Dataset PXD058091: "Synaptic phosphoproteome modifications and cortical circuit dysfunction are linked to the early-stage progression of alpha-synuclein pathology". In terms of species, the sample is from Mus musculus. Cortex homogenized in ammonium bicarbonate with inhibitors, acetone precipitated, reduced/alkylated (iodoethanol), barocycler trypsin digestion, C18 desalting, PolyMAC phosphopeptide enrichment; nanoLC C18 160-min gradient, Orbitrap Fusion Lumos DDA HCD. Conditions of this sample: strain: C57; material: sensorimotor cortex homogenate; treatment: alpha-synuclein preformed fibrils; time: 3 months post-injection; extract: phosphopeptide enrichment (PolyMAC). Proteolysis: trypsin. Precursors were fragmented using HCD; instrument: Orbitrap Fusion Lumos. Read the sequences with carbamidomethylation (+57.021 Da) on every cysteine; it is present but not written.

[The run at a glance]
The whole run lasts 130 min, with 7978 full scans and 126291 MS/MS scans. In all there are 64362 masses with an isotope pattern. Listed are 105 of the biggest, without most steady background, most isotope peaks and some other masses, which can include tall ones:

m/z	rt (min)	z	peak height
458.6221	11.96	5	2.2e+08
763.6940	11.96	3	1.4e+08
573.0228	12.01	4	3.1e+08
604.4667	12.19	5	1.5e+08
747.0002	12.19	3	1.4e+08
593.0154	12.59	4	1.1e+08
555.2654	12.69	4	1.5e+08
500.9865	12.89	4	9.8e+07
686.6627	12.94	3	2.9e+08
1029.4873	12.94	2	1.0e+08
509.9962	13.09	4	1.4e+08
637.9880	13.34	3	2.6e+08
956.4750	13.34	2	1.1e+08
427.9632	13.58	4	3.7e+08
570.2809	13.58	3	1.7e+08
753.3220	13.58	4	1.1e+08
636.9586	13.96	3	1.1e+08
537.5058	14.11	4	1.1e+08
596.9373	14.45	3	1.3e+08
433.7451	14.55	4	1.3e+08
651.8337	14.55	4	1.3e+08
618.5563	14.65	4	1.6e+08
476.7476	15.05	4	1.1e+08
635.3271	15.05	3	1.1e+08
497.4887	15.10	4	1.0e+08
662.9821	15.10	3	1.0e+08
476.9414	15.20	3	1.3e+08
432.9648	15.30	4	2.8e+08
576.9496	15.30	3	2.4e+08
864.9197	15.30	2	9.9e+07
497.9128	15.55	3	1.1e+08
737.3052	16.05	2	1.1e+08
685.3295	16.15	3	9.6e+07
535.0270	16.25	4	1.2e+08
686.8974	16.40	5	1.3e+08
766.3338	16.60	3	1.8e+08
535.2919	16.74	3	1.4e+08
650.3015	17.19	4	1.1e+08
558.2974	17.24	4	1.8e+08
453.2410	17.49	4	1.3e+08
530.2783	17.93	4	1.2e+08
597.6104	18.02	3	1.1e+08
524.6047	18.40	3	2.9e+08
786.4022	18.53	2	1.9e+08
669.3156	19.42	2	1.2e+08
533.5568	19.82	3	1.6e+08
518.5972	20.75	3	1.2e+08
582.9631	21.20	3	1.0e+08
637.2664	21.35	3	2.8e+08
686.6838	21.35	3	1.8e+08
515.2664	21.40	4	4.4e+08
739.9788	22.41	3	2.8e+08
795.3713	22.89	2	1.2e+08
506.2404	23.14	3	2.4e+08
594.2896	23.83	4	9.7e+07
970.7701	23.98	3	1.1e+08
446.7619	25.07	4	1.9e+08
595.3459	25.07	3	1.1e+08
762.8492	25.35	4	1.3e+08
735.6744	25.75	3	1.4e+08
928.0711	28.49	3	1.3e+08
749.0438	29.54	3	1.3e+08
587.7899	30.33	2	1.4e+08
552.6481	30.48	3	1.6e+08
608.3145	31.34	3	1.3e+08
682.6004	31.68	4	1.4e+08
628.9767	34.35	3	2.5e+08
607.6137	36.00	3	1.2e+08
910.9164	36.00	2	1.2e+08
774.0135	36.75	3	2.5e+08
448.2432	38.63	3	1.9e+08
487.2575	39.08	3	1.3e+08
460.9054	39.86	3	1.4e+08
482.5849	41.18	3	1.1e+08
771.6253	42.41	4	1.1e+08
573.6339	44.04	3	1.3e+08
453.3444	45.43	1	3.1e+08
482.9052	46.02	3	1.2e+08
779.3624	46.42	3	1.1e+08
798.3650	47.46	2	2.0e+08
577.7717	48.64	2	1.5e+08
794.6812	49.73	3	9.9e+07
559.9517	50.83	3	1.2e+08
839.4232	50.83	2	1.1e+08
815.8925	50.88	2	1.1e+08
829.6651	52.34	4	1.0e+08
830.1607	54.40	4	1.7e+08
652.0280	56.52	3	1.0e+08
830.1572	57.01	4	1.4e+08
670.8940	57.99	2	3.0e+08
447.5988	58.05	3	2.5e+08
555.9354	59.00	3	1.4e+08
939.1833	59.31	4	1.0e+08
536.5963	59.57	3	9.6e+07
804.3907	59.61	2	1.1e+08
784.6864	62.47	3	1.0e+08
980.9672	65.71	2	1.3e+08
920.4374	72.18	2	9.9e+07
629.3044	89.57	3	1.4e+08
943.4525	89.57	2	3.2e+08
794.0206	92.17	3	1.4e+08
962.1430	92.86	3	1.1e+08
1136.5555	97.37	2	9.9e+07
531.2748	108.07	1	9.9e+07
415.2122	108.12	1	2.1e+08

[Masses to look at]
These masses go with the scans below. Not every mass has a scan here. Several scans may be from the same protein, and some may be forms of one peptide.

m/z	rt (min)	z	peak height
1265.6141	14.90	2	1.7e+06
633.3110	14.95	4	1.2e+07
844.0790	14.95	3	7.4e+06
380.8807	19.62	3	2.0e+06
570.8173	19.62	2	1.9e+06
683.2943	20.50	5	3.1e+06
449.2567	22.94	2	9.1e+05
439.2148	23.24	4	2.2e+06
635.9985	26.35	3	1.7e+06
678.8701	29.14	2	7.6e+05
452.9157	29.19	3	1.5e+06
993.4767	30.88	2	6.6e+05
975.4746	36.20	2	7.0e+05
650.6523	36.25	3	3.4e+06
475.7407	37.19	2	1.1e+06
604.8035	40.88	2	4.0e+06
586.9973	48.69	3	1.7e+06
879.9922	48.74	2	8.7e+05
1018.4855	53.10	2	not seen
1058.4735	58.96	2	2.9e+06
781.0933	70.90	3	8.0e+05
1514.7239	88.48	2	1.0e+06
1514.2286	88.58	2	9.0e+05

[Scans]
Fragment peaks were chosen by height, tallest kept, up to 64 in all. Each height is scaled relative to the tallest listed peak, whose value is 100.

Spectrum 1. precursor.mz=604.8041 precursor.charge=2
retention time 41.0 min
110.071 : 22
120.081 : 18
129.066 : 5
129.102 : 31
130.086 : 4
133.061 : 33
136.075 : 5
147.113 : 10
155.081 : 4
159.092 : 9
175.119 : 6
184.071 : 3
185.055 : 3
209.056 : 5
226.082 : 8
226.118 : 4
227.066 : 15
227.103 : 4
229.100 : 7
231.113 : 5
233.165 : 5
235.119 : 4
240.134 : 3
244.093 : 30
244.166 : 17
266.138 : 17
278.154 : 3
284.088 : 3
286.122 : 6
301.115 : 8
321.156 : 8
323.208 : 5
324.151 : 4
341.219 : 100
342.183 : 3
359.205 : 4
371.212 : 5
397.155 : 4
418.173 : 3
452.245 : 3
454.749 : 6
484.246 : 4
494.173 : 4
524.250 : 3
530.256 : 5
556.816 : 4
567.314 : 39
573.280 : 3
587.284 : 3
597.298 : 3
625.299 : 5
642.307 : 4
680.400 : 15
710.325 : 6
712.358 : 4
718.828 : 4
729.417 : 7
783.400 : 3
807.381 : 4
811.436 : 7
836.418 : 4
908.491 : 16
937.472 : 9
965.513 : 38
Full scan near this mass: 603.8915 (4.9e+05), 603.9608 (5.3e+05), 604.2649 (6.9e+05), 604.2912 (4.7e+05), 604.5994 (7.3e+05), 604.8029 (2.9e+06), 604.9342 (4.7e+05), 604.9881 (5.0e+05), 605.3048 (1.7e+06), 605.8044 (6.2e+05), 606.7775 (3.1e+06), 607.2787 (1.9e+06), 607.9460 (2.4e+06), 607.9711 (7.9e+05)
Marked peaks: y1+ +K = 147.11, y2+ +P = 244.17, y3+ +P = 341.22, y5+ +PE = 567.31, y6+ +L = 680.40, y7+ +M = 811.44, y8+ +P = 908.49, y8++ = 454.75, y9+ +G = 965.51, b2+ +DQ = 244.09, b3+ +G = 301.12, y1-H2O+ = 129.10, y1-NH3+ = 130.09, y3-H2O+ = 323.21, b2-H2O+ = 226.08, b2-NH3+ = 227.07, b3-NH3+ = 284.09, internal GP = 155.08, internal PE = 227.10, internal PM = 229.10, internal GPM = 286.12, internal PML = 342.18
Proposed peptide: DQGPMLPEPPK, probability 0.99
From: Microtubule-associated protein 6 (Map6, Q7TSJ2)

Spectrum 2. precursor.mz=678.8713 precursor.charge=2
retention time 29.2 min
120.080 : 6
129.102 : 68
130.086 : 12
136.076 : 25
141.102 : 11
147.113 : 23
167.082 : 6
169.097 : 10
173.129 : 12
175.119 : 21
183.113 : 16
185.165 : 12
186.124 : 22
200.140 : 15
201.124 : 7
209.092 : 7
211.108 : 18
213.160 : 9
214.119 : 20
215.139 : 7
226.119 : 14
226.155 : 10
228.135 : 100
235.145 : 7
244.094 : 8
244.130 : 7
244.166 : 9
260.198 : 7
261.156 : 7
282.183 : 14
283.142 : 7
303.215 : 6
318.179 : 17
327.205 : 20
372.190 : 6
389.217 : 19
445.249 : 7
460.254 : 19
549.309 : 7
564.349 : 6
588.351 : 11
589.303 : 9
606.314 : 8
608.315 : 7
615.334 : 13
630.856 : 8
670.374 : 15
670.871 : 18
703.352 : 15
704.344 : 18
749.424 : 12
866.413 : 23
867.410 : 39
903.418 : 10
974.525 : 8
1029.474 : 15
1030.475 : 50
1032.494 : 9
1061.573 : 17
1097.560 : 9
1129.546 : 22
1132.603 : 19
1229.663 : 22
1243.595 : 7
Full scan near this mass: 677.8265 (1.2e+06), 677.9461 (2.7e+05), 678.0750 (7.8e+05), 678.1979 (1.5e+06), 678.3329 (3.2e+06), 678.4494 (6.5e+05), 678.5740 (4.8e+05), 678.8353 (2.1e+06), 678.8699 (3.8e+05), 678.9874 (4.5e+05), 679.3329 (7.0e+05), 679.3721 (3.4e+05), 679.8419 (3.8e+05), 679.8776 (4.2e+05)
Marked peaks: y1+ +K = 147.11, y2+ +L = 260.20, y5+ +MAS = 549.31, y7+ +SI = 749.42, b2+ +KD = 244.13, b3+ +Q = 372.19, b5+ +HV = 608.32, b10+ = 1097.56, y1-H2O+ = 129.10, y1-NH3+ = 130.09, y11-NH3++ = 606.31, b2-H2O+ = 226.12
Proposed peptide: KDQHVSIMASLK, probability 0.90
From: Microtubule-associated protein 6 (Map6, Q7TSJ2)
Probably co-isolated: INVYYNEAAGNK, 2+, precursor 678.33. Ions: b2+ = 228.14, y2+ = 261.16, y3+ = 318.18, b3+ = 327.21, y4+ = 389.22, y5+ = 460.25, y9+ = 1029.47

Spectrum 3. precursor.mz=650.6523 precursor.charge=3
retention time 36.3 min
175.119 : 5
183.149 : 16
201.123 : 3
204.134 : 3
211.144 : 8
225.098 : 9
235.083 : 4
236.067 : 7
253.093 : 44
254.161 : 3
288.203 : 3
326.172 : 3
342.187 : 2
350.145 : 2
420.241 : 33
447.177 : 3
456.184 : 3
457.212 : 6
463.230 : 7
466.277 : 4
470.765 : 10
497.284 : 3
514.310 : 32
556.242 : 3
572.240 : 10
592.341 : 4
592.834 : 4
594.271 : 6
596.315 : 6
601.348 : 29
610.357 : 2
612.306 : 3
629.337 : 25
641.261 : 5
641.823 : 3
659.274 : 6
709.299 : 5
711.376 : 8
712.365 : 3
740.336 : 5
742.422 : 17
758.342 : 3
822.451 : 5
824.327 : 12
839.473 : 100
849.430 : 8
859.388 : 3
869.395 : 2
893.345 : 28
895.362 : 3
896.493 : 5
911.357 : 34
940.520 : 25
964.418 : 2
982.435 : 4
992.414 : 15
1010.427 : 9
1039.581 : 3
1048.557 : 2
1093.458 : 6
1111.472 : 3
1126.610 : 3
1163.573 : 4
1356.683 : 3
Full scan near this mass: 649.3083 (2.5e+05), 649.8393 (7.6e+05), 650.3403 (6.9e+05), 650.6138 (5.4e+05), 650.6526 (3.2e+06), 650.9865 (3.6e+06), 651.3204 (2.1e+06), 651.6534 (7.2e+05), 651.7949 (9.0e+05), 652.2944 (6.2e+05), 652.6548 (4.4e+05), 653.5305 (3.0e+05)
Marked peaks: y4+ = 514.31, y5+ +D = 629.34, y6+ +I = 742.42, y7+ +P = 839.47, y7++ = 420.24, y8+ +T = 940.52, y8++ = 470.77, y9+ +V = 1039.58, y12+ +DDS = 1356.68, y15++ +PLM = 849.43, b2+ +DH = 253.09, b3+ +P = 350.15, b4+ +L = 463.23, b5+ +M = 594.27, b6+ +D = 709.30, b7+ +D = 824.33, b8+ +S = 911.36, b8++ = 456.18, b9+ +V = 1010.43, b10+ +T = 1111.47, b10++ = 556.24, y4-NH3+ = 497.28, y5-NH3+ = 612.31, y7-NH3+ = 822.45, b2-H2O+ = 235.08, b8-H2O+ = 893.35, b8-H2O++ = 447.18, b9-H2O+ = 992.41, b10-H2O+ = 1093.46, a2+ = 225.10, a9+ = 982.44, internal PL-CO = 183.15, internal VT = 201.12, internal PL = 211.14, internal RP = 254.16, internal PID = 326.17, internal PLM = 342.19, internal PLMD = 457.21, internal PLMDD = 572.24, internal PIDNR = 596.32, internal PLMDDS = 659.27
Proposed peptide: DHPLMDDSVTPIDNRPK, probability 0.99
From: Semaphorin-4D (Sema4d, O09126)

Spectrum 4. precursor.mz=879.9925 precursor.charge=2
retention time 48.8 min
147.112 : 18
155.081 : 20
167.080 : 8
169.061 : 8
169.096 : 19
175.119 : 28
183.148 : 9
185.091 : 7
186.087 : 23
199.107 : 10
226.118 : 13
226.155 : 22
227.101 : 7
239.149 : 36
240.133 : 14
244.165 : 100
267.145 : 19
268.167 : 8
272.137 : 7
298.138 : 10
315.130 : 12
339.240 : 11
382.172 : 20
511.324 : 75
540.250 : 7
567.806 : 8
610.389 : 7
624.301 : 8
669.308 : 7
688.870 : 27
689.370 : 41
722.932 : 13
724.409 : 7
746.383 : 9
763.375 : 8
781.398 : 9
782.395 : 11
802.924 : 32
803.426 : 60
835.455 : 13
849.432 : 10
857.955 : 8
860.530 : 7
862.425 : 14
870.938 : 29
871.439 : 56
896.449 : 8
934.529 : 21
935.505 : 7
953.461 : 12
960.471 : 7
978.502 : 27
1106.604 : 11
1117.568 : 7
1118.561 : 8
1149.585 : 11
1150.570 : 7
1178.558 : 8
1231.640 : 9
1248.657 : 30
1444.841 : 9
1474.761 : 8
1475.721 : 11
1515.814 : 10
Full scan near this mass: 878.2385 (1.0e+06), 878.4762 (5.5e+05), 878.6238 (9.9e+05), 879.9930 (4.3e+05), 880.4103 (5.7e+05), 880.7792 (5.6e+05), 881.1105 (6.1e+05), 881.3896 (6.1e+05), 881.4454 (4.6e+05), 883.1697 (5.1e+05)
Marked peaks: y1+ +K = 147.11, y2+ +P = 244.17, y5+ +PGL = 511.32, y6+ +V = 610.39, y11+ = 1106.60, y14+ +PLK = 1444.84, y14++ = 722.93, b2+ +GQ = 186.09, b3+ +E = 315.13, b8+ = 896.45, b9+ +G = 953.46, b11+ +PV = 1149.59, b12+ +V = 1248.66, b15+ +PGL = 1515.81, y2-H2O+ = 226.16, y3-H2O+ = 339.24, b2-NH3+ = 169.06, b12-NH3+ = 1231.64, internal PGL = 268.17
Proposed peptide: GQEPLKDQGPVVPGLPK, probability 0.99
From: Microtubule-associated protein 6 (Map6, Q7TSJ2)

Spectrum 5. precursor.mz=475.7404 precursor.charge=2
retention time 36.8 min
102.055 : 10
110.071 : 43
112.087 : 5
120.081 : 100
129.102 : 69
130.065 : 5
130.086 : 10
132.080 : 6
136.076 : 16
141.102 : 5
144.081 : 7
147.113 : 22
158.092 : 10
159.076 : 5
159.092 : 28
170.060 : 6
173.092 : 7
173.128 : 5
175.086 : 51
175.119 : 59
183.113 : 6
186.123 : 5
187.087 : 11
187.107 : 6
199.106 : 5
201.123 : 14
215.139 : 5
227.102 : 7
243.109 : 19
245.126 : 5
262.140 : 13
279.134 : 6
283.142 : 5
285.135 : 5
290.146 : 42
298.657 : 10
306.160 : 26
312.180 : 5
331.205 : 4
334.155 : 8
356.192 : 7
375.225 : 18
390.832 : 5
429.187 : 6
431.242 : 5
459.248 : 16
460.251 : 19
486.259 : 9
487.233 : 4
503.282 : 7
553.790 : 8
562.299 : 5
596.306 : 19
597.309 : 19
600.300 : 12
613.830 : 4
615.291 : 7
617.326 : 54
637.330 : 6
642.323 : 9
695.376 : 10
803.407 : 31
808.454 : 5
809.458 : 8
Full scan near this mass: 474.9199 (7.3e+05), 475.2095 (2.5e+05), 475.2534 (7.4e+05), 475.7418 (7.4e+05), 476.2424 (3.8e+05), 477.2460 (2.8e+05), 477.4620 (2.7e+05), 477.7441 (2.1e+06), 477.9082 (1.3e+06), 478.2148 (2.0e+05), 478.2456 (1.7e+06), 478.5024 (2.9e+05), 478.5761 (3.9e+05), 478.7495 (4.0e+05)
Marked peaks: y1+ +K = 147.11, y2+ +D = 262.14, y3+ +L = 375.23, y4+ +Q = 503.28, y5+ +N = 617.33, y6+ +W = 803.41, b2+ +FW = 334.16, y1-H2O+ = 129.10, y1-NH3+ = 130.09, y4-NH3+ = 486.26, y5-NH3+ = 600.30, a2+ = 306.16, internal NQL = 356.19, internal WNQ = 429.19, imm F = 120.08, imm W = 159.09
Proposed peptide: FWNQLDK, probability 0.98
From: Microtubule-associated protein 6 (Map6, Q7TSJ2)
Probably co-isolated: DGKWQIVHFHR, 3+, precursor 474.92. Ions: y1+ = 175.12, y2+ = 312.18, y3+ = 459.25, b4+ = 487.23, y4+ = 596.31, b5+ = 615.29, y5+ = 695.38, y6+ = 808.45

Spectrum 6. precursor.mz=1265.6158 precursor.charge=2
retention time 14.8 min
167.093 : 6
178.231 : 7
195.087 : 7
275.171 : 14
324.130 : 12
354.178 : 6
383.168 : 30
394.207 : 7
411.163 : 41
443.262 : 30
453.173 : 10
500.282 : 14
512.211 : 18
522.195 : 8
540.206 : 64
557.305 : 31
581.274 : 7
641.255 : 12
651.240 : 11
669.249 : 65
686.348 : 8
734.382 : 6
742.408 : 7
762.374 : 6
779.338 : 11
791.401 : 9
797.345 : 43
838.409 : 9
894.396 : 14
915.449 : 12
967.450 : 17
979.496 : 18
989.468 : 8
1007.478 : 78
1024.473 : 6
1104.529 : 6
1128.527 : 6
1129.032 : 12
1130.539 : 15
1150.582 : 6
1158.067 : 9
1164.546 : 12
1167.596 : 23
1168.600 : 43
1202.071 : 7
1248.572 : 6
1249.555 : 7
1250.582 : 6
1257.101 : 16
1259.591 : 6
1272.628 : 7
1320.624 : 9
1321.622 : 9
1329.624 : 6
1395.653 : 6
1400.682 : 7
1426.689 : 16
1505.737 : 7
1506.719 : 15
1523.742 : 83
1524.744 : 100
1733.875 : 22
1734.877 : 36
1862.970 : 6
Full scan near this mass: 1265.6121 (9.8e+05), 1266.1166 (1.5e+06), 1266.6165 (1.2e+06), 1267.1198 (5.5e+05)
Marked peaks: y3+ +AGK = 275.17, y5+ +PA = 443.26, y6+ +G = 500.28, y7+ +G = 557.31, y8+ +E = 686.35, y10+ +TQ = 915.45, y12+ +SQ = 1130.54, y14+ +AQ = 1329.62, y15+ +P = 1426.69, y16+ +P = 1523.74, y16++ = 762.37, y18+ +PL = 1733.88, b4+ = 411.16, b5+ +E = 540.21, b6+ +E = 669.25, b7+ +K = 797.35, b8+ +P = 894.40, b9+ +L = 1007.48, b10+ +P = 1104.53, b12+ +PA = 1272.63, b13+ +Q = 1400.68, b22++ = 1128.53, y16-H2O+ = 1505.74, y16-NH3+ = 1506.72, b5-H2O+ = 522.20, b6-H2O+ = 651.24, b7-H2O+ = 779.34, b9-H2O+ = 989.47, a4+ = 383.17, a5+ = 512.21, a6+ = 641.26, parent-NH3++ = 1257.10, internal GH-CO = 167.09, internal GH = 195.09, internal EGH = 324.13, internal PPAQ = 394.21, internal EGHE = 453.17, b22++ isotope = 1129.03, y16+ isotope = 1524.74, y18+ isotope = 1734.88
Proposed peptide: SEGHEEKPLPPAQSQTQEGGPAAGK, probability 0.99
From: Microtubule-associated protein 6 (Map6, Q7TSJ2)

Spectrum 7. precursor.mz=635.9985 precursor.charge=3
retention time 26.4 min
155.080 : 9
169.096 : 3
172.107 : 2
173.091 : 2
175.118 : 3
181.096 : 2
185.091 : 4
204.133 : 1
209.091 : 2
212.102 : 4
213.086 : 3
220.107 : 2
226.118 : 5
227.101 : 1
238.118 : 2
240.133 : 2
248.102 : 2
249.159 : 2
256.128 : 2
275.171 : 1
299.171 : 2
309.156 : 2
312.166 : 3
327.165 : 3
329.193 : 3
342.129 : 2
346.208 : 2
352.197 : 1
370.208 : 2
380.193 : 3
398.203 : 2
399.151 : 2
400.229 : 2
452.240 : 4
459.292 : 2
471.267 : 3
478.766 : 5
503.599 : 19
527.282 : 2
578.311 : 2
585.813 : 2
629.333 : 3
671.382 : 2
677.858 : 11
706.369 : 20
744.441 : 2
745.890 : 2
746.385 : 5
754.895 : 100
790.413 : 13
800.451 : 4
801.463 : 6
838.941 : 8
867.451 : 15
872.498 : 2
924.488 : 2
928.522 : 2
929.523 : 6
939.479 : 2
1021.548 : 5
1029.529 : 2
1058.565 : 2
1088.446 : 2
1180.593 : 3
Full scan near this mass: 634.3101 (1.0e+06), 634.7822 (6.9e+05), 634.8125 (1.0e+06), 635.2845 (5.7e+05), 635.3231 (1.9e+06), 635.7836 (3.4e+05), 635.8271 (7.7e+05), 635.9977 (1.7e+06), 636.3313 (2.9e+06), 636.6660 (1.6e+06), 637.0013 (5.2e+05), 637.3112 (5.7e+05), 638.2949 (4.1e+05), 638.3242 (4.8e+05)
Marked peaks: y1+ +R = 175.12, y3+ +PG = 329.19, y4+ +A = 400.23, y5+ +A = 471.27, y7+ +TV = 671.38, y9++ +RE = 478.77, y11++ +VD = 585.81, y12++ +S = 629.33, y13++ +P = 677.86, y14++ +G = 706.37, y15++ +P = 754.90, y16++ +A = 790.41, y17++ +P = 838.94, y18++ +G = 867.45, b2+ +AT = 173.09, b4+ +GP = 327.17, b5+ +A = 398.20, y3-NH3+ = 312.17, y10-H2O++ = 527.28, y15-H2O++ = 745.89, y15-NH3++ = 746.39, b2-H2O+ = 155.08, b3-H2O+ = 212.10, b4-H2O+ = 309.16, b5-H2O+ = 380.19, a4+ = 299.17, a5+ = 370.21, internal PA = 169.10, internal PS = 185.09, internal GPA = 226.12, internal TGP-H2O = 238.12, internal AAP = 240.13, internal TGP = 256.13
Proposed peptide: ATGPAPGPSVDRETVAAPGR, probability 0.99
From: Microtubule-associated protein 6 (Map6, Q7TSJ2)

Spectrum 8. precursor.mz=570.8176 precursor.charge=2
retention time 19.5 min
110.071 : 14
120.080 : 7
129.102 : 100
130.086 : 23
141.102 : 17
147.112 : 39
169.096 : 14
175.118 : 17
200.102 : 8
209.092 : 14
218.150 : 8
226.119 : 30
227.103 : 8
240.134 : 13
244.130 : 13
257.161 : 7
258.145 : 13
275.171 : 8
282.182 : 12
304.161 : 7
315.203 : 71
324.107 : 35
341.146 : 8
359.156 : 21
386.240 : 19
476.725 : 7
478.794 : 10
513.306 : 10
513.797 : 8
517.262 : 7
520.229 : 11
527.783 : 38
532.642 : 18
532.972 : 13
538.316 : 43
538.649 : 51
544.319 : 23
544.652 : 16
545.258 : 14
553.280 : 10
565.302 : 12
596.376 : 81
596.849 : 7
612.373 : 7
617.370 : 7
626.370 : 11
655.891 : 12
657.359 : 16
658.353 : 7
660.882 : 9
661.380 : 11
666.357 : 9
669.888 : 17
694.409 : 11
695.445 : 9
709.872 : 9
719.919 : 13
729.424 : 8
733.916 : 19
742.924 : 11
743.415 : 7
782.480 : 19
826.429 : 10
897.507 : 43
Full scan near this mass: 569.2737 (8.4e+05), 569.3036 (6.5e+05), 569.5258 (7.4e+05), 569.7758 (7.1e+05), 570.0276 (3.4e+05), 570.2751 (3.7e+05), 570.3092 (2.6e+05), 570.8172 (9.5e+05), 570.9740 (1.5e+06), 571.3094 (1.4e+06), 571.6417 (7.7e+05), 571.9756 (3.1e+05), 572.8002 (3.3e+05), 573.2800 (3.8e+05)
Marked peaks: y1+ +K = 147.11, y2+ +A = 218.15, y3+ +P = 315.20, y4+ +A = 386.24, y6+ +PL = 596.38, y7+ +V = 695.45, y8+ +S = 782.48, y9+ +D = 897.51, y10++ +K = 513.31, b2+ +N[+0.9840]K = 244.13, b3+ +D = 359.16, b5+ +SV = 545.26, b8+ +PLA = 826.43, y1-H2O+ = 129.10, y1-NH3+ = 130.09, b2-H2O+ = 226.12, b2-NH3+ = 227.10, b3-H2O+ = 341.15, a5+ = 517.26, internal APA = 240.13, internal PLA = 282.18
Proposed peptide: N[+0.9840]KDSVPLAPAK, probability 0.99
From: Microtubule-associated protein 6 (Map6, Q7TSJ2)

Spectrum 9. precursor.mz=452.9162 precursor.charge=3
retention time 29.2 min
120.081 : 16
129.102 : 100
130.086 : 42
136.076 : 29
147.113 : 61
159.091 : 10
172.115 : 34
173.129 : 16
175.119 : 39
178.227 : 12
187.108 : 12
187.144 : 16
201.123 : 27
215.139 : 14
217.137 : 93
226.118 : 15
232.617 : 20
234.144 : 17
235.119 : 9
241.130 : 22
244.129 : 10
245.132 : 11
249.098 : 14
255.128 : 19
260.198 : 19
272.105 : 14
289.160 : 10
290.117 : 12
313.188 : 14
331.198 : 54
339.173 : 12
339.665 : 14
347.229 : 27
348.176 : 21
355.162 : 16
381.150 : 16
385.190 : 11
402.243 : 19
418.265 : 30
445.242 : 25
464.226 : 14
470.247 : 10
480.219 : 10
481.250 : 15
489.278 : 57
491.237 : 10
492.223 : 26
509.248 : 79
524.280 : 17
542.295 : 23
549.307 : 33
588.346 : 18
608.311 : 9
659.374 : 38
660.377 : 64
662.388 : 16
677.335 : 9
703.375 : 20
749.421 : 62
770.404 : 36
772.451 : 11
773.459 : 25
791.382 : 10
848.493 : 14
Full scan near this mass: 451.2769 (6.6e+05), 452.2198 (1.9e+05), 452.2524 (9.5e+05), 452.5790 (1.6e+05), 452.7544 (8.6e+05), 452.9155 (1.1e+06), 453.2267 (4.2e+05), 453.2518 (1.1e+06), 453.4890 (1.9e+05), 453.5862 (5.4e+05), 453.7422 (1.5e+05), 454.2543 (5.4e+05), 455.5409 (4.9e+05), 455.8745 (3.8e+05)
Same neutral mass as scan 2, at another charge and at about the same time. Recurring here: scan 2's b2+, b5+, y1+, y2+, y5+ and y7+.
Marked peaks: y1+ +K = 147.11, y2+ +L = 260.20, y3+ +S = 347.23, y4+ +A = 418.27, y5+ +M = 549.31, y6+ +I = 662.39, y7+ +S = 749.42, y8+ +V = 848.49, b2+ +KD = 244.13, b4+ +QH = 509.25, b4++ = 255.13, b5+ +V = 608.31, b6++ +S = 348.18, b8++ +IM = 470.25, y1-H2O+ = 129.10, y1-NH3+ = 130.09, y4-NH3++ = 201.12, b2-H2O+ = 226.12, b3-NH3+ = 355.16, b4-H2O+ = 491.24, b4-NH3+ = 492.22, b6-H2O+ = 677.34, b6-H2O++ = 339.17, b6-NH3++ = 339.67, a4+ = 481.25, internal MAS-H2O = 272.11, internal MAS = 290.12, internal DQH = 381.15, internal DQHV = 480.22
Proposed peptide: KDQHVSIMASLK, probability 0.99
From: Microtubule-associated protein 6 (Map6, Q7TSJ2)

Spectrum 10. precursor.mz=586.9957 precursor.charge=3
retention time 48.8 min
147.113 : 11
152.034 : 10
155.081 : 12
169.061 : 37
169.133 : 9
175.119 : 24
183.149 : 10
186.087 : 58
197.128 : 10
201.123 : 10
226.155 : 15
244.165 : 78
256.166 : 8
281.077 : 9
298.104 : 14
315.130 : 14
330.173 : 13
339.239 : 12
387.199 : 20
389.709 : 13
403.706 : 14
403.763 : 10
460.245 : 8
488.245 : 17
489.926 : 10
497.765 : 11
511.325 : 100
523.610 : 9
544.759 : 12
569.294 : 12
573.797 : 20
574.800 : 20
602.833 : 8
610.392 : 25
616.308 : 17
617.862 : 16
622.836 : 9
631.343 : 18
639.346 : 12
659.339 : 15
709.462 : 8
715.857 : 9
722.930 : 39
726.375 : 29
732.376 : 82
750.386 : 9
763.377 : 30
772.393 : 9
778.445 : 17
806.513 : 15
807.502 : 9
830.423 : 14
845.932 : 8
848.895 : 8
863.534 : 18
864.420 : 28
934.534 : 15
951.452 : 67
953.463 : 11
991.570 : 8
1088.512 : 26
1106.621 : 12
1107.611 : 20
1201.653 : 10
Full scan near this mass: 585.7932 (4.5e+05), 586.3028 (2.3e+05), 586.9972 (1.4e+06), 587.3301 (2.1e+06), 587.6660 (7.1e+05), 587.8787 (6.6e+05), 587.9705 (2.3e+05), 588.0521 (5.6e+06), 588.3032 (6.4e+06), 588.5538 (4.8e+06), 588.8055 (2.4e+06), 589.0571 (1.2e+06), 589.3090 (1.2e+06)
Same neutral mass as scan 4, in a different charge state and at about the same time. Shared peaks include scan 4's b3+, b9+, y1+, y2+, y5+, y6+, y11+ and y14++.
Marked peaks: y1+ +K = 147.11, y2+ +P = 244.17, y5+ +PGL = 511.33, y5++ = 256.17, y6+ +V = 610.39, y7+ +V = 709.46, y8+ +P = 806.51, y8++ = 403.76, y9+ +G = 863.53, y11+ +DQ = 1106.62, y12++ +K = 617.86, y14++ +PL = 722.93, b2+ +GQ = 186.09, b3+ +E = 315.13, b9+ = 953.46, y2-H2O+ = 226.16, y3-H2O+ = 339.24, y15-H2O++ = 778.45, b2-NH3+ = 169.06, b3-NH3+ = 298.10, internal GP = 155.08, internal PV-CO = 169.13, internal PV = 197.13, internal PLKDQG = 639.35
Proposed peptide: GQEPLKDQGPVVPGLPK, probability 0.99
From: Microtubule-associated protein 6 (Map6, Q7TSJ2)

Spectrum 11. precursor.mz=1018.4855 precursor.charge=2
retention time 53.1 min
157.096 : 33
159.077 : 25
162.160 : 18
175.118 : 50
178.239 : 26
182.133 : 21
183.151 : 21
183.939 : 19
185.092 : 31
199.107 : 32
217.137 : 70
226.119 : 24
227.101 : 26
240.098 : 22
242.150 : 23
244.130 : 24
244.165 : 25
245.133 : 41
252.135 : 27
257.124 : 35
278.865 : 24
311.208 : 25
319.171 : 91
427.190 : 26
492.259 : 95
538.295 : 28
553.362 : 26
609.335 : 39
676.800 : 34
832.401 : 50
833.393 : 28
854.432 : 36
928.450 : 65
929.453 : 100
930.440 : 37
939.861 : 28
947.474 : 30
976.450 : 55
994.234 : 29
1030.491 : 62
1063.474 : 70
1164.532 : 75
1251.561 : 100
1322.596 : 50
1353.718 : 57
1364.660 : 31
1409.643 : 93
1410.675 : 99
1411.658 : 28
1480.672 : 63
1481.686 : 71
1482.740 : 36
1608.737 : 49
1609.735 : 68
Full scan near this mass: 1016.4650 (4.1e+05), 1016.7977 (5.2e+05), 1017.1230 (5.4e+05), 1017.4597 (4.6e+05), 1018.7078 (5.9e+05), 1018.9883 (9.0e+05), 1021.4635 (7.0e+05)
Marked peaks: y1+ +R = 175.12, y4+ +SVM = 492.26, y8+ = 832.40, y10+ +GS = 976.45, y11+ +S = 1063.47, y12+ +T = 1164.53, y13+ +S = 1251.56, y14+ +A = 1322.60, y15+ +S = 1409.64, y16+ +A = 1480.67, y18+ +GA = 1608.74, b7-H2O+ = 538.30, b8-H2O+ = 609.34, b11-H2O+ = 854.43, b18-H2O+ = 1411.66, internal GPA = 226.12, internal LGA = 242.15, y16+ isotope = 1481.69, y18+ isotope = 1609.74
Proposed peptide: SGLGLGAASASTSGSGPADSVMR, probability 0.90
From: Microtubule-associated protein 6 (Map6, Q7TSJ2)

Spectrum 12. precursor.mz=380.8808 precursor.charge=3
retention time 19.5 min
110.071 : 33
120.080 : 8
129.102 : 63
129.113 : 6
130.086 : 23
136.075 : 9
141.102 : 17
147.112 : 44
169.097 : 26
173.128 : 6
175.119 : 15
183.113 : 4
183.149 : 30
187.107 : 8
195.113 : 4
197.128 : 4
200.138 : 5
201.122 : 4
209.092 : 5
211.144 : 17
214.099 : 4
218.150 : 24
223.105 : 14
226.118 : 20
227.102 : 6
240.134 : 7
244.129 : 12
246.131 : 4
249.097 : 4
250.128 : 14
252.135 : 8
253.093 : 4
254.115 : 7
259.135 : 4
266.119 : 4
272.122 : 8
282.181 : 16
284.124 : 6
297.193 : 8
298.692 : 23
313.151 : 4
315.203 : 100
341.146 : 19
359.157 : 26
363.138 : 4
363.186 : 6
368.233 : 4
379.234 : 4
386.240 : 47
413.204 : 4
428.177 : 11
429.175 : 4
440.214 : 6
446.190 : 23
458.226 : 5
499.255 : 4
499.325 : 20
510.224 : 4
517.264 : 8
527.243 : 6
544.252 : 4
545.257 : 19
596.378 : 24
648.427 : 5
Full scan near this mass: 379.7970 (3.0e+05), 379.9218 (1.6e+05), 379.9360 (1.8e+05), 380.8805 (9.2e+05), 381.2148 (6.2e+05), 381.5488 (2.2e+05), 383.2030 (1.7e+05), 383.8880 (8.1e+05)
The same neutral mass as scan 8, in a different charge state and at about the same time. Recurring here: that scan's b2+, b3+, b5+, y1+, y2+, y3+, y4+ and y6+.
Marked peaks: y1+ +K = 147.11, y2+ +A = 218.15, y3+ +P = 315.20, y4+ +A = 386.24, y5+ +L = 499.33, y6+ +P = 596.38, y6++ = 298.69, b2+ +N[+0.9840]K = 244.13, b3+ +D = 359.16, b4+ +S = 446.19, b5+ +V = 545.26, y1-H2O+ = 129.10, y1-NH3+ = 130.09, y2-H2O+ = 200.14, y2-NH3+ = 201.12, y3-H2O+ = 297.19, y4-H2O+ = 368.23, b2-H2O+ = 226.12, b2-NH3+ = 227.10, b3-H2O+ = 341.15, b4-H2O+ = 428.18, b5-H2O+ = 527.24, a5+ = 517.26, internal AP-CO = 141.10, internal AP = 169.10, internal PL-CO = 183.15, internal SV = 187.11, internal VP = 197.13, internal PL = 211.14, internal APA = 240.13, internal PLA = 282.18, internal PLAP = 379.23
Proposed peptide: N[+0.9840]KDSVPLAPAK, probability 0.99
From: Microtubule-associated protein 6 (Map6, Q7TSJ2)

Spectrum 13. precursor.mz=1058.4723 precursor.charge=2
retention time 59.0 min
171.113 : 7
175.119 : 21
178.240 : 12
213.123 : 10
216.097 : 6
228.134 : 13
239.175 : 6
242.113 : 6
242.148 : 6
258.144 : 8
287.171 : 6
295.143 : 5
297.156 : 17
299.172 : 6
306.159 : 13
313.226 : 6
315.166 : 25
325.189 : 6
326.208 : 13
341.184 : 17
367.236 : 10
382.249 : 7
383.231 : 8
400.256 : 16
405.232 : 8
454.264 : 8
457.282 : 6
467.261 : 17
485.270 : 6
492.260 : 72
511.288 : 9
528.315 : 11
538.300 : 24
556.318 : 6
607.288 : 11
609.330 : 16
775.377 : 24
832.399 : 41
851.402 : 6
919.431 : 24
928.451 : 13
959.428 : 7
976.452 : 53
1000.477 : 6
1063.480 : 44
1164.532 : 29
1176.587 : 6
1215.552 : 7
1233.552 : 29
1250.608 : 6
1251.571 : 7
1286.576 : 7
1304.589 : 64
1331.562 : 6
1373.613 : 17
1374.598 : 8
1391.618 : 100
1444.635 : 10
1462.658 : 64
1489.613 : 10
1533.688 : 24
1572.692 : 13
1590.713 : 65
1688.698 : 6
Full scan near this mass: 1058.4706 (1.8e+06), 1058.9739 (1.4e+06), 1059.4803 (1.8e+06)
Against scan 11, the neutral mass is about 79.97 Da heavier. The peaks in common include scan 11's y1+, y4+, y8+, y10+, y11+ and y12+. Moved by the same mass: that scan's y15+ to 1489.61, y18+ to 1688.70.
Marked peaks: y1+ +R = 175.12, y2+ +M = 306.16, y3+ +V = 405.23, y4+ +S = 492.26, y5+ +D = 607.29, y7+ +PA = 775.38, y8+ +G = 832.40, y9+ +S = 919.43, y10+ +G = 976.45, y11+ +S = 1063.48, y12+ +T = 1164.53, y15+ +SAS[+79.9663] = 1489.61, y18+ +GAA = 1688.70, b3+ +SGL = 258.14, b4+ +G = 315.17, b6+ +LG = 485.27, y10-NH3+ = 959.43, y13-H3PO4+ = 1233.55, y14-H3PO4+ = 1304.59, y15-H3PO4+ = 1391.62, y16-H3PO4+ = 1462.66, y17-H3PO4+ = 1533.69, y18-H3PO4+ = 1590.71, b4-H2O+ = 297.16, b6-H2O+ = 467.26, b7-H2O+ = 538.30, b8-H2O+ = 609.33, a4+ = 287.17, internal GL = 171.11, internal GLG = 228.13, internal SGP = 242.11, internal LGA = 242.15, internal GLGA = 299.17
Proposed peptide: SGLGLGAASAS[+79.9663]TSGSGPADSVMR, probability 0.95; SGLGLGAAS[+79.9663]ASTSGSGPADSVMR, probability 0.05
From: Microtubule-associated protein 6 (Map6, Q7TSJ2)

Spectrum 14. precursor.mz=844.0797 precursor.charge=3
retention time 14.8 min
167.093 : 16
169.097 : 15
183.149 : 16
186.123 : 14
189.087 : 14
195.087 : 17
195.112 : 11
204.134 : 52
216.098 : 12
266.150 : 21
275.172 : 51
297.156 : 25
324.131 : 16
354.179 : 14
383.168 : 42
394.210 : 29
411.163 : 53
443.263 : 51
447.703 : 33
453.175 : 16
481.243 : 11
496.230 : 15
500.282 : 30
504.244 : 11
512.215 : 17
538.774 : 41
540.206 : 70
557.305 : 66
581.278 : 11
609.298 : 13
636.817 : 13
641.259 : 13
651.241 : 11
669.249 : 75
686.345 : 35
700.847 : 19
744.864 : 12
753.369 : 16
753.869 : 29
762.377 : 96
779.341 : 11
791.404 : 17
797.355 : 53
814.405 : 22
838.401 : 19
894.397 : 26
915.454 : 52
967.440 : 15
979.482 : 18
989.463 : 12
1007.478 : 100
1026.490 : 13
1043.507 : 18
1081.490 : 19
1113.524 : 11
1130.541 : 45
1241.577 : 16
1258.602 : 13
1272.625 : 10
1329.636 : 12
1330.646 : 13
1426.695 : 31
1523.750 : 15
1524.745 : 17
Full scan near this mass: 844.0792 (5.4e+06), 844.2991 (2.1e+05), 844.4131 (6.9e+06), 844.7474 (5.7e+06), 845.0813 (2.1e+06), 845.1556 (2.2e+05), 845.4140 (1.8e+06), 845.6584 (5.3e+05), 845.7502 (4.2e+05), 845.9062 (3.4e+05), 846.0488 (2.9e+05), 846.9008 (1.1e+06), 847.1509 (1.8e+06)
Same neutral mass as scan 6, at another charge and at about the same time. Recurring here: that scan's y7+, y8+, y10+, y12+, y14+, y15+, y16+ and y16++.
Marked peaks: y2+ +GK = 204.13, y3+ +A = 275.17, y5+ +PA = 443.26, y6+ +G = 500.28, y7+ +G = 557.31, y8+ +E = 686.35, y9+ +Q = 814.41, y10+ +T = 915.45, y11+ +Q = 1043.51, y12+ +S = 1130.54, y13+ +Q = 1258.60, y14+ +A = 1329.64, y15+ +P = 1426.70, y16+ +P = 1523.75, y16++ = 762.38, b4+ = 411.16, b5+ +E = 540.21, b6+ +E = 669.25, b8+ +KP = 894.40, b8++ = 447.70, b9+ +L = 1007.48, b9++ = 504.24, b12+ +PPA = 1272.63, b12++ = 636.82, b13++ +Q = 700.85, y2-H2O+ = 186.12, y11-NH3+ = 1026.49, y12-NH3+ = 1113.52, y13-NH3+ = 1241.58, y16-H2O++ = 753.37, y16-NH3++ = 753.87, b6-H2O+ = 651.24, b7-H2O+ = 779.34, b9-H2O+ = 989.46, a2+ = 189.09, a4+ = 383.17, a9+ = 979.48, parent-NH3+++ = 838.40, internal GH-CO = 167.09, internal PA = 169.10, internal GH = 195.09, internal PP = 195.11, internal QS = 216.10, internal PPA = 266.15, internal PAQ = 297.16, internal EGH = 324.13, internal PPAQ = 394.21, internal EGHE = 453.18, internal PPAQS = 481.24, internal PPAQSQ = 609.30, y14+ isotope = 1330.65, y16+ isotope = 1524.75
Proposed peptide: SEGHEEKPLPPAQSQTQEGGPAAGK, probability 0.99
From: Microtubule-associated protein 6 (Map6, Q7TSJ2)

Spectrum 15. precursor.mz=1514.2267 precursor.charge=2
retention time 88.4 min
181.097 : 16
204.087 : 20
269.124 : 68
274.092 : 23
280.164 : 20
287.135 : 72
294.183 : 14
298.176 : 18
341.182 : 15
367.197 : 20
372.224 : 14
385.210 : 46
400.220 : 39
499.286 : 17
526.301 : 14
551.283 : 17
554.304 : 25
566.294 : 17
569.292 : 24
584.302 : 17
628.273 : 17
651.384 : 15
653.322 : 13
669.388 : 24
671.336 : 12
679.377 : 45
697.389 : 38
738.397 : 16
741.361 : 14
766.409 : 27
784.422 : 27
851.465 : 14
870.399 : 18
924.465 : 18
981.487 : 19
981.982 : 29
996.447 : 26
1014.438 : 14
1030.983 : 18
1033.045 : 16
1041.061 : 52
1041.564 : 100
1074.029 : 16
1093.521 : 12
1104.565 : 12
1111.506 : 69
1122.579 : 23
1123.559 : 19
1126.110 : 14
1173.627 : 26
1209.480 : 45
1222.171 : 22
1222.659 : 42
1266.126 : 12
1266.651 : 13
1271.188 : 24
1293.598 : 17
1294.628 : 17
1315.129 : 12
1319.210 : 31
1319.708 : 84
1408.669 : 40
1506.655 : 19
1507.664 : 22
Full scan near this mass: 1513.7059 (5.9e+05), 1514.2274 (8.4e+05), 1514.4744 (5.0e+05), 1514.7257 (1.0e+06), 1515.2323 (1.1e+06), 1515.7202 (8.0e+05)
Marked peaks: y10+ = 1209.48, y13+ +PTV = 1506.66, b3+ +GTQ = 287.14, b4+ +L = 400.22, b7+ +PTV = 697.39, b8+ +S = 784.42, y10-H3PO4+ = 1111.51, y13-H3PO4+ = 1408.67, y18-H3PO4++ = 981.49, b3-H2O+ = 269.12, b7-H2O+ = 679.38, b8-H2O+ = 766.41, a4+ = 372.22, internal PTV-H2O = 280.16, internal PPV = 294.18, internal PTV = 298.18, internal PTVS = 385.21, internal PPVM[+15.9949]I = 554.30, internal PTVSPS = 569.29, y18-H3PO4++ isotope = 981.98, y13+ isotope = 1507.66
Proposed peptide: GTQLPTVSPSPPVM[+15.9949]IPTVPHT[+79.9663]EYIEGSP, probability 0.65; GTQLPTVSPSPPVM[+15.9949]IPTVPHTEYIEGS[+79.9663]P, probability 0.25
From: Microtubule-associated protein 6 (Map6, Q7TSJ2)

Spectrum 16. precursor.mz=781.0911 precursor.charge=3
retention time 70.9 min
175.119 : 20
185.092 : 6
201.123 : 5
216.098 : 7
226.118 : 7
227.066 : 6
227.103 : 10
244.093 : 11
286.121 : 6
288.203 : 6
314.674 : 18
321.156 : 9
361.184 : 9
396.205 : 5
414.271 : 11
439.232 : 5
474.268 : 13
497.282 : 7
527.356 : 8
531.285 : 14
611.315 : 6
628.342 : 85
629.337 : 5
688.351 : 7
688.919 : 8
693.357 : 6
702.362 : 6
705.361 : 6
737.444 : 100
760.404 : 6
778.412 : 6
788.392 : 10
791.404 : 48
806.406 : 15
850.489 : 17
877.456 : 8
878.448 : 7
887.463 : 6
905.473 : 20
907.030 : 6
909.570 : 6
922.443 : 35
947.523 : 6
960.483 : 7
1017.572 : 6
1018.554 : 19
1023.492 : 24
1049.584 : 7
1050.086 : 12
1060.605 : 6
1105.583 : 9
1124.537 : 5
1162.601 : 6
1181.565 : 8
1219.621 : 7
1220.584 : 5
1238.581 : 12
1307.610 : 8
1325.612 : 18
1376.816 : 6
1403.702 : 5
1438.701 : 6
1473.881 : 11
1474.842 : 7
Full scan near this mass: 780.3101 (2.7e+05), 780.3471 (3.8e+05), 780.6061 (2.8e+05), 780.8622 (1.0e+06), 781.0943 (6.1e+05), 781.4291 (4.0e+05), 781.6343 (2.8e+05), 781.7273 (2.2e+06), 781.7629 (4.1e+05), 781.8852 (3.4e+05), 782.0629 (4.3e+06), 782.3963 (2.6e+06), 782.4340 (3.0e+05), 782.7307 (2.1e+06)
Relative to scan 1, this peptide measures about 1132.66 Da heavier. The peaks in common include scan 1's b2+. Shifted by that mass: scan 1's y2+ to 1376.82 (y13+ here), y3+ to 1473.88 (y14+ here).
Marked peaks: y4+ = 414.27, y5+ +L = 527.36, y9+ = 909.57, y13+ = 1376.82, y13++ = 688.92, y14+ +P = 1473.88, y14++ = 737.44, y16++ +PE = 850.49, y17++ +L = 907.03, y20++ +GPM = 1049.58, b2+ +DQ = 244.09, b2-NH3+ = 227.07, a2+ = 216.10, internal GPM = 286.12, y20++ isotope = 1050.09
Proposed peptide: DQGPMLPEPPKNQSPVVLGPIK, probability 0.90
From: Microtubule-associated protein 6 (Map6, Q7TSJ2)

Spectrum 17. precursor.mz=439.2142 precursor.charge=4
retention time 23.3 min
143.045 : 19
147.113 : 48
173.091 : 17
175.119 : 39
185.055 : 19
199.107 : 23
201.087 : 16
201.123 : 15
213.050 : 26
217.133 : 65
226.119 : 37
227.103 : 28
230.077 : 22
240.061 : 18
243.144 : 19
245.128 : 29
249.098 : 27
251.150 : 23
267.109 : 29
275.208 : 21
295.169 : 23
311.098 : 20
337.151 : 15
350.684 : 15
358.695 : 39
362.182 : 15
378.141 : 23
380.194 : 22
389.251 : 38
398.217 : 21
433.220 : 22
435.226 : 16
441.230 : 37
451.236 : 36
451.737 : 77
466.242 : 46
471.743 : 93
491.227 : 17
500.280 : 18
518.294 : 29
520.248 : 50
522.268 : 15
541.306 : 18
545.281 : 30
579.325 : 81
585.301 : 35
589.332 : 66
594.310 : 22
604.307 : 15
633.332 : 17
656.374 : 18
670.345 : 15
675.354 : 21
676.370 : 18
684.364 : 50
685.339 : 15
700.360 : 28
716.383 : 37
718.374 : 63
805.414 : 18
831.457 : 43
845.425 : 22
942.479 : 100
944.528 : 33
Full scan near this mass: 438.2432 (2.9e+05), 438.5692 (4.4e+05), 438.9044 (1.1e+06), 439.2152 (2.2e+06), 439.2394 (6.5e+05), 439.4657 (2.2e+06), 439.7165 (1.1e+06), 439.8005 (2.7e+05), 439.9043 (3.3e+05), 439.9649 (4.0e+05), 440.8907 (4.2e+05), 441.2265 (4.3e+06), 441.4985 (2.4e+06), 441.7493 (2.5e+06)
Marked peaks: y1+ +K = 147.11, y2+ +K = 275.21, y3+ +N = 389.25, y4+ +E = 518.29, y5+ +A = 589.33, y5++ = 295.17, y6+ +E = 718.37, y7+ +L = 831.46, y9++ +HL = 541.31, y11++ +EE = 670.35, b2+ +ND = 230.08, y4-H2O+ = 500.28, y6-H2O+ = 700.36, y6-H2O++ = 350.68, b2-NH3+ = 213.05, internal EHL-H2O = 362.18, internal EHL = 380.19
Proposed peptide: NDNAEEHLLEAENKK, probability 0.99
From: B-cell receptor-associated protein 29 (Bcap29, Q61334)
Probably co-isolated: KPFPEHLYQR, 3+, precursor 438.90. Ions: y1+ = 175.12, y3+ = 466.24, y4+ = 579.33, y5+ = 716.38, y6+ = 845.43, y7+ = 942.48

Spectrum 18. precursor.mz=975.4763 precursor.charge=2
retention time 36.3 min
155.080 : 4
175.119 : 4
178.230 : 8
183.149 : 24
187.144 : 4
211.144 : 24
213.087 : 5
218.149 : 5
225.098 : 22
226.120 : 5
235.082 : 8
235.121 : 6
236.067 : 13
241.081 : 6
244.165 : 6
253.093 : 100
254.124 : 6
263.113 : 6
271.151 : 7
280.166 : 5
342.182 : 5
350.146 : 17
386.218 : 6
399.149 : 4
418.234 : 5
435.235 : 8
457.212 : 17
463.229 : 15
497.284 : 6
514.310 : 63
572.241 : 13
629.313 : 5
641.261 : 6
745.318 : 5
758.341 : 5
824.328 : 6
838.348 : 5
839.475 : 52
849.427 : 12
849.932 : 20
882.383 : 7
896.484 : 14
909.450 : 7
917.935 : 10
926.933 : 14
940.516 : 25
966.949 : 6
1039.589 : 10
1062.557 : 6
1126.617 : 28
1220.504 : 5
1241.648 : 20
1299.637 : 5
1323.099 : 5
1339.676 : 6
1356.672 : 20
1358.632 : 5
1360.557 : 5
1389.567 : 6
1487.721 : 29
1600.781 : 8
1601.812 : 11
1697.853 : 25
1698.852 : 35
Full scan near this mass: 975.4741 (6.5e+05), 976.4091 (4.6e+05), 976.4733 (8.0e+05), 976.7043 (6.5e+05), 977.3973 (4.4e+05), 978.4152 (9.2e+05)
Same neutral mass as scan 3, in a different charge state and at about the same time. Recurring here: scan 3's b4+, b7+, y4+, y7+, y8+, y9+, y12+ and y15++.
Marked peaks: y2+ +PK = 244.17, y4+ +NR = 514.31, y7+ +PID = 839.48, y8+ +T = 940.52, y9+ +V = 1039.59, y10+ +S = 1126.62, y11+ +D = 1241.65, y12+ +D = 1356.67, y13+ +M = 1487.72, y14+ +L = 1600.78, y15+ +P = 1697.85, y15++ = 849.43, b2+ +DH = 253.09, b3+ +P = 350.15, b4+ +L = 463.23, b7+ +MDD = 824.33, y4-NH3+ = 497.28, y16-NH3++ = 909.45, b2-H2O+ = 235.08, a2+ = 225.10, a4+ = 435.24, parent-NH3++ = 966.95, internal PL-CO = 183.15, internal PL = 211.14, internal HP = 235.12, internal NR = 271.15, internal PLM = 342.18, internal PLMD = 457.21, internal PLMDD = 572.24, y15++ isotope = 849.93, y15+ isotope = 1698.85
Proposed peptide: DHPLMDDSVTPIDNRPK, probability 0.99
From: Semaphorin-4D (Sema4d, O09126)

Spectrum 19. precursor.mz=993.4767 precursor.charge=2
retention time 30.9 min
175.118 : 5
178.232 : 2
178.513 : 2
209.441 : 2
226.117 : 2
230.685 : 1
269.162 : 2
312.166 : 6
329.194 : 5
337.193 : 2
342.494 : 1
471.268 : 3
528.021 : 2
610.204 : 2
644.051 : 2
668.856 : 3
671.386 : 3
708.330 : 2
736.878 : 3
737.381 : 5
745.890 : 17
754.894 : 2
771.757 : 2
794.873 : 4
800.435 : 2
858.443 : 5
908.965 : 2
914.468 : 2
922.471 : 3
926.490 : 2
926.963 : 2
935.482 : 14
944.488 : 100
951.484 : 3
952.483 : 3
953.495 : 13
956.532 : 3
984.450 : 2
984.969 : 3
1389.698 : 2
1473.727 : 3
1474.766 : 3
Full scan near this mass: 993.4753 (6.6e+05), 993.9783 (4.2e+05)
Compared with scan 7, the neutral mass is about 79.97 Da heavier. The peaks in common include that scan's y1+, y3+, y5+ and y7+. Moved by the same mass, divided by the ion's charge: that scan's y15++ to 794.87.
Marked peaks: y1+ +R = 175.12, y3+ +PG = 329.19, y5+ +AA = 471.27, y7+ +TV = 671.39, y8+ +E = 800.44, y9+ +R = 956.53, y15++ = 794.87, y3-NH3+ = 312.17, y13-H3PO4++ = 668.86, y15-H3PO4++ = 745.89, y18-H3PO4++ = 858.44, y19-H3PO4++ = 908.97, parent-H3PO4++ = 944.49, parent-NH3++ = 984.97, internal GPA = 226.12
Proposed peptide: ATGPAPGPS[+79.9663]VDRETVAAPGR, probability 0.99
From: Microtubule-associated protein 6 (Map6, Q7TSJ2)

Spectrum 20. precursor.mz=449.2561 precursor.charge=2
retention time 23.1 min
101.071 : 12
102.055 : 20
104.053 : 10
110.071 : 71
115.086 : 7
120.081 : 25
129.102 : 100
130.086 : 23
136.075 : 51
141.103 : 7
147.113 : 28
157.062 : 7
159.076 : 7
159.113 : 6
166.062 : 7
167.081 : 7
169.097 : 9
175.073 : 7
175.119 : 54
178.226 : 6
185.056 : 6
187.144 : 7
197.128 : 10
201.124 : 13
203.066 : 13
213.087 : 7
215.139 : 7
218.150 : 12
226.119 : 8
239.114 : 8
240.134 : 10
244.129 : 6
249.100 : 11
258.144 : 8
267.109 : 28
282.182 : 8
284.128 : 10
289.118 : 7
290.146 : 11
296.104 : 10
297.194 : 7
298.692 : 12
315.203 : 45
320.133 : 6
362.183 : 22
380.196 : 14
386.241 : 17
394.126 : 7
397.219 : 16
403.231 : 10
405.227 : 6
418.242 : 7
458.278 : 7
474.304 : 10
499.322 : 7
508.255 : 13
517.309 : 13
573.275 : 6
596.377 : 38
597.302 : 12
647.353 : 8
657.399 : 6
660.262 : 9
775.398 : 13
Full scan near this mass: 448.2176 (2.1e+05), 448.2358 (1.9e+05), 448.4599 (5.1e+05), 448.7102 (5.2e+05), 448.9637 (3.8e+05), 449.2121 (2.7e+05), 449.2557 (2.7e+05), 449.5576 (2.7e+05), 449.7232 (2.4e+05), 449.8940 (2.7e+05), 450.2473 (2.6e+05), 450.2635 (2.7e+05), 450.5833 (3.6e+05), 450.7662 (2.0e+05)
Relative to scan 12, the neutral mass is about 243.12 Da lighter. Recurring here: scan 12's y1+, y2+, y3+, y4+, y5+, y6+ and y6++. Moved by the same mass: that scan's b4+ to 203.07 (b2+ here).
Marked peaks: y1+ +K = 147.11, y2+ +A = 218.15, y3+ +P = 315.20, y4+ +A = 386.24, y5+ +L = 499.32, y6+ +P = 596.38, y6++ = 298.69, b2+ +DS = 203.07, y1-H2O+ = 129.10, y1-NH3+ = 130.09, y2-NH3+ = 201.12, y3-H2O+ = 297.19, b2-H2O+ = 185.06, b3-H2O+ = 284.13, a2+ = 175.07, internal APA = 240.13, internal PLA = 282.18
Proposed peptide: DSVPLAPAK, probability 0.99
From: Microtubule-associated protein 6 (Map6, Q7TSJ2)
Probably co-isolated: HELQANCYEEVKDR, 4+, precursor 448.46. Ions: y1+ = 175.12, b2+ = 267.11, y2+ = 290.15, b3+ = 380.20, y3+ = 418.24, b4+ = 508.26, y4+ = 517.31, y6+ = 775.40

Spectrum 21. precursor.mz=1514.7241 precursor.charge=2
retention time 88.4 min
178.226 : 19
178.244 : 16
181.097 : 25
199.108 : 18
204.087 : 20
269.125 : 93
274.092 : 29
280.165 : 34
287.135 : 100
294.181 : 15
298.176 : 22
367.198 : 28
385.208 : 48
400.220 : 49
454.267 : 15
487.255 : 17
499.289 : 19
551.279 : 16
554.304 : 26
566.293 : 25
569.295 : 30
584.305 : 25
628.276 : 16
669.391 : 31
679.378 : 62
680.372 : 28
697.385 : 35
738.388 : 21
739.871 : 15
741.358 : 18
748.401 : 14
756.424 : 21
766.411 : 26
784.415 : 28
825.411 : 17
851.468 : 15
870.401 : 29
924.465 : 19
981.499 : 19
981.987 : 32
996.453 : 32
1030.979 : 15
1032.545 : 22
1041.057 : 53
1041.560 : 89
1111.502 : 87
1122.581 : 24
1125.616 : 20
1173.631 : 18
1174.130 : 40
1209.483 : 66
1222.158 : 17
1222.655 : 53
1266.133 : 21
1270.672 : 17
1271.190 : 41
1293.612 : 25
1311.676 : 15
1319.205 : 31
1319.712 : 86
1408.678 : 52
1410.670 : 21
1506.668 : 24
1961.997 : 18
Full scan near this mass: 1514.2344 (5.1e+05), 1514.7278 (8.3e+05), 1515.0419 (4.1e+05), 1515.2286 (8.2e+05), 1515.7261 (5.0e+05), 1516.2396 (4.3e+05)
Marked peaks: y10+ = 1209.48, y13+ +PTV = 1506.67, b3+ +GTQ = 287.14, b4+ +L = 400.22, b7+ +PTV = 697.39, b8+ +S = 784.42, y10-H3PO4+ = 1111.50, y13-H3PO4+ = 1408.68, y18-H3PO4+ = 1962.00, y18-H3PO4++ = 981.50, b3-H2O+ = 269.13, b7-H2O+ = 679.38, b7-NH3+ = 680.37, b8-H2O+ = 766.41, a7+ = 669.39, a8+ = 756.42, internal PTV-H2O = 280.17, internal PPV = 294.18, internal PTV = 298.18, internal PTVS = 385.21, internal PPVM[+15.9949]I = 554.30, internal PTVSPS = 569.30
Proposed peptide: GTQLPTVSPSPPVM[+15.9949]IPTVPHT[+79.9663]EYIEGSP with an M+1 precursor, probability 0.70; GTQLPTVSPSPPVM[+15.9949]IPTVPHTEYIEGS[+79.9663]P with an M+1 precursor, probability 0.20
From: Microtubule-associated protein 6 (Map6, Q7TSJ2)

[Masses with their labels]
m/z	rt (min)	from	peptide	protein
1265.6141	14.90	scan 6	SEGHEEKPLPPAQSQTQEGGPAAGK	Map6
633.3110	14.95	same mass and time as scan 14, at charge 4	SEGHEEKPLPPAQSQTQEGGPAAGK	Map6
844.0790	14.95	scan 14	SEGHEEKPLPPAQSQTQEGGPAAGK	Map6
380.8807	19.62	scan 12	N[+0.9840]KDSVPLAPAK	Map6
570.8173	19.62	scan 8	N[+0.9840]KDSVPLAPAK	Map6
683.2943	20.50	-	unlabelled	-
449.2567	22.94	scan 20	DSVPLAPAK	Map6
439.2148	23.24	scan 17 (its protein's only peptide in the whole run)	NDNAEEHLLEAENKK	Bcap29 (rests on one peptide)
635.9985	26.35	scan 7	ATGPAPGPSVDRETVAAPGR	Map6
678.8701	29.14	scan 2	KDQHVSIMASLK	Map6
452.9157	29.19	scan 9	KDQHVSIMASLK	Map6
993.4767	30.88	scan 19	ATGPAPGPS[+79.9663]VDRETVAAPGR	Map6
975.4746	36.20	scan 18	DHPLMDDSVTPIDNRPK	Sema4d
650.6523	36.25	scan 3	DHPLMDDSVTPIDNRPK	Sema4d
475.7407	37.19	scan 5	FWNQLDK	Map6
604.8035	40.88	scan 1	DQGPMLPEPPK	Map6
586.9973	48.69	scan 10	GQEPLKDQGPVVPGLPK	Map6
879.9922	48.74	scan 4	GQEPLKDQGPVVPGLPK	Map6
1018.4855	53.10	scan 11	SGLGLGAASASTSGSGPADSVMR	Map6
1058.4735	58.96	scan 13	SGLGLGAASAS[+79.9663]TSGSGPADSVMR (site uncertain)	Map6
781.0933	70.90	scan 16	DQGPMLPEPPKNQSPVVLGPIK	Map6
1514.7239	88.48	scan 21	GTQLPTVSPSPPVM[+15.9949]IPTVPHT[+79.9663]EYIEGSP with an M+1 precursor (site uncertain)	Map6
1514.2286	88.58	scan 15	GTQLPTVSPSPPVM[+15.9949]IPTVPHT[+79.9663]EYIEGSP (site uncertain)	Map6

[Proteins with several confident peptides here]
- Scans 1, 2, 4, 5, 6, 7, 8, 9, 10, 11, 12, 13, 14, 15, 16, 19, 20 and 21: 11 peptides of Microtubule-associated protein 6 (Map6, Q7TSJ2). These scans cover residues 15-21, 78-120, 294-318, 602-618, 674-684, 739-750, 819-840 and 879-906 of its 906 residues.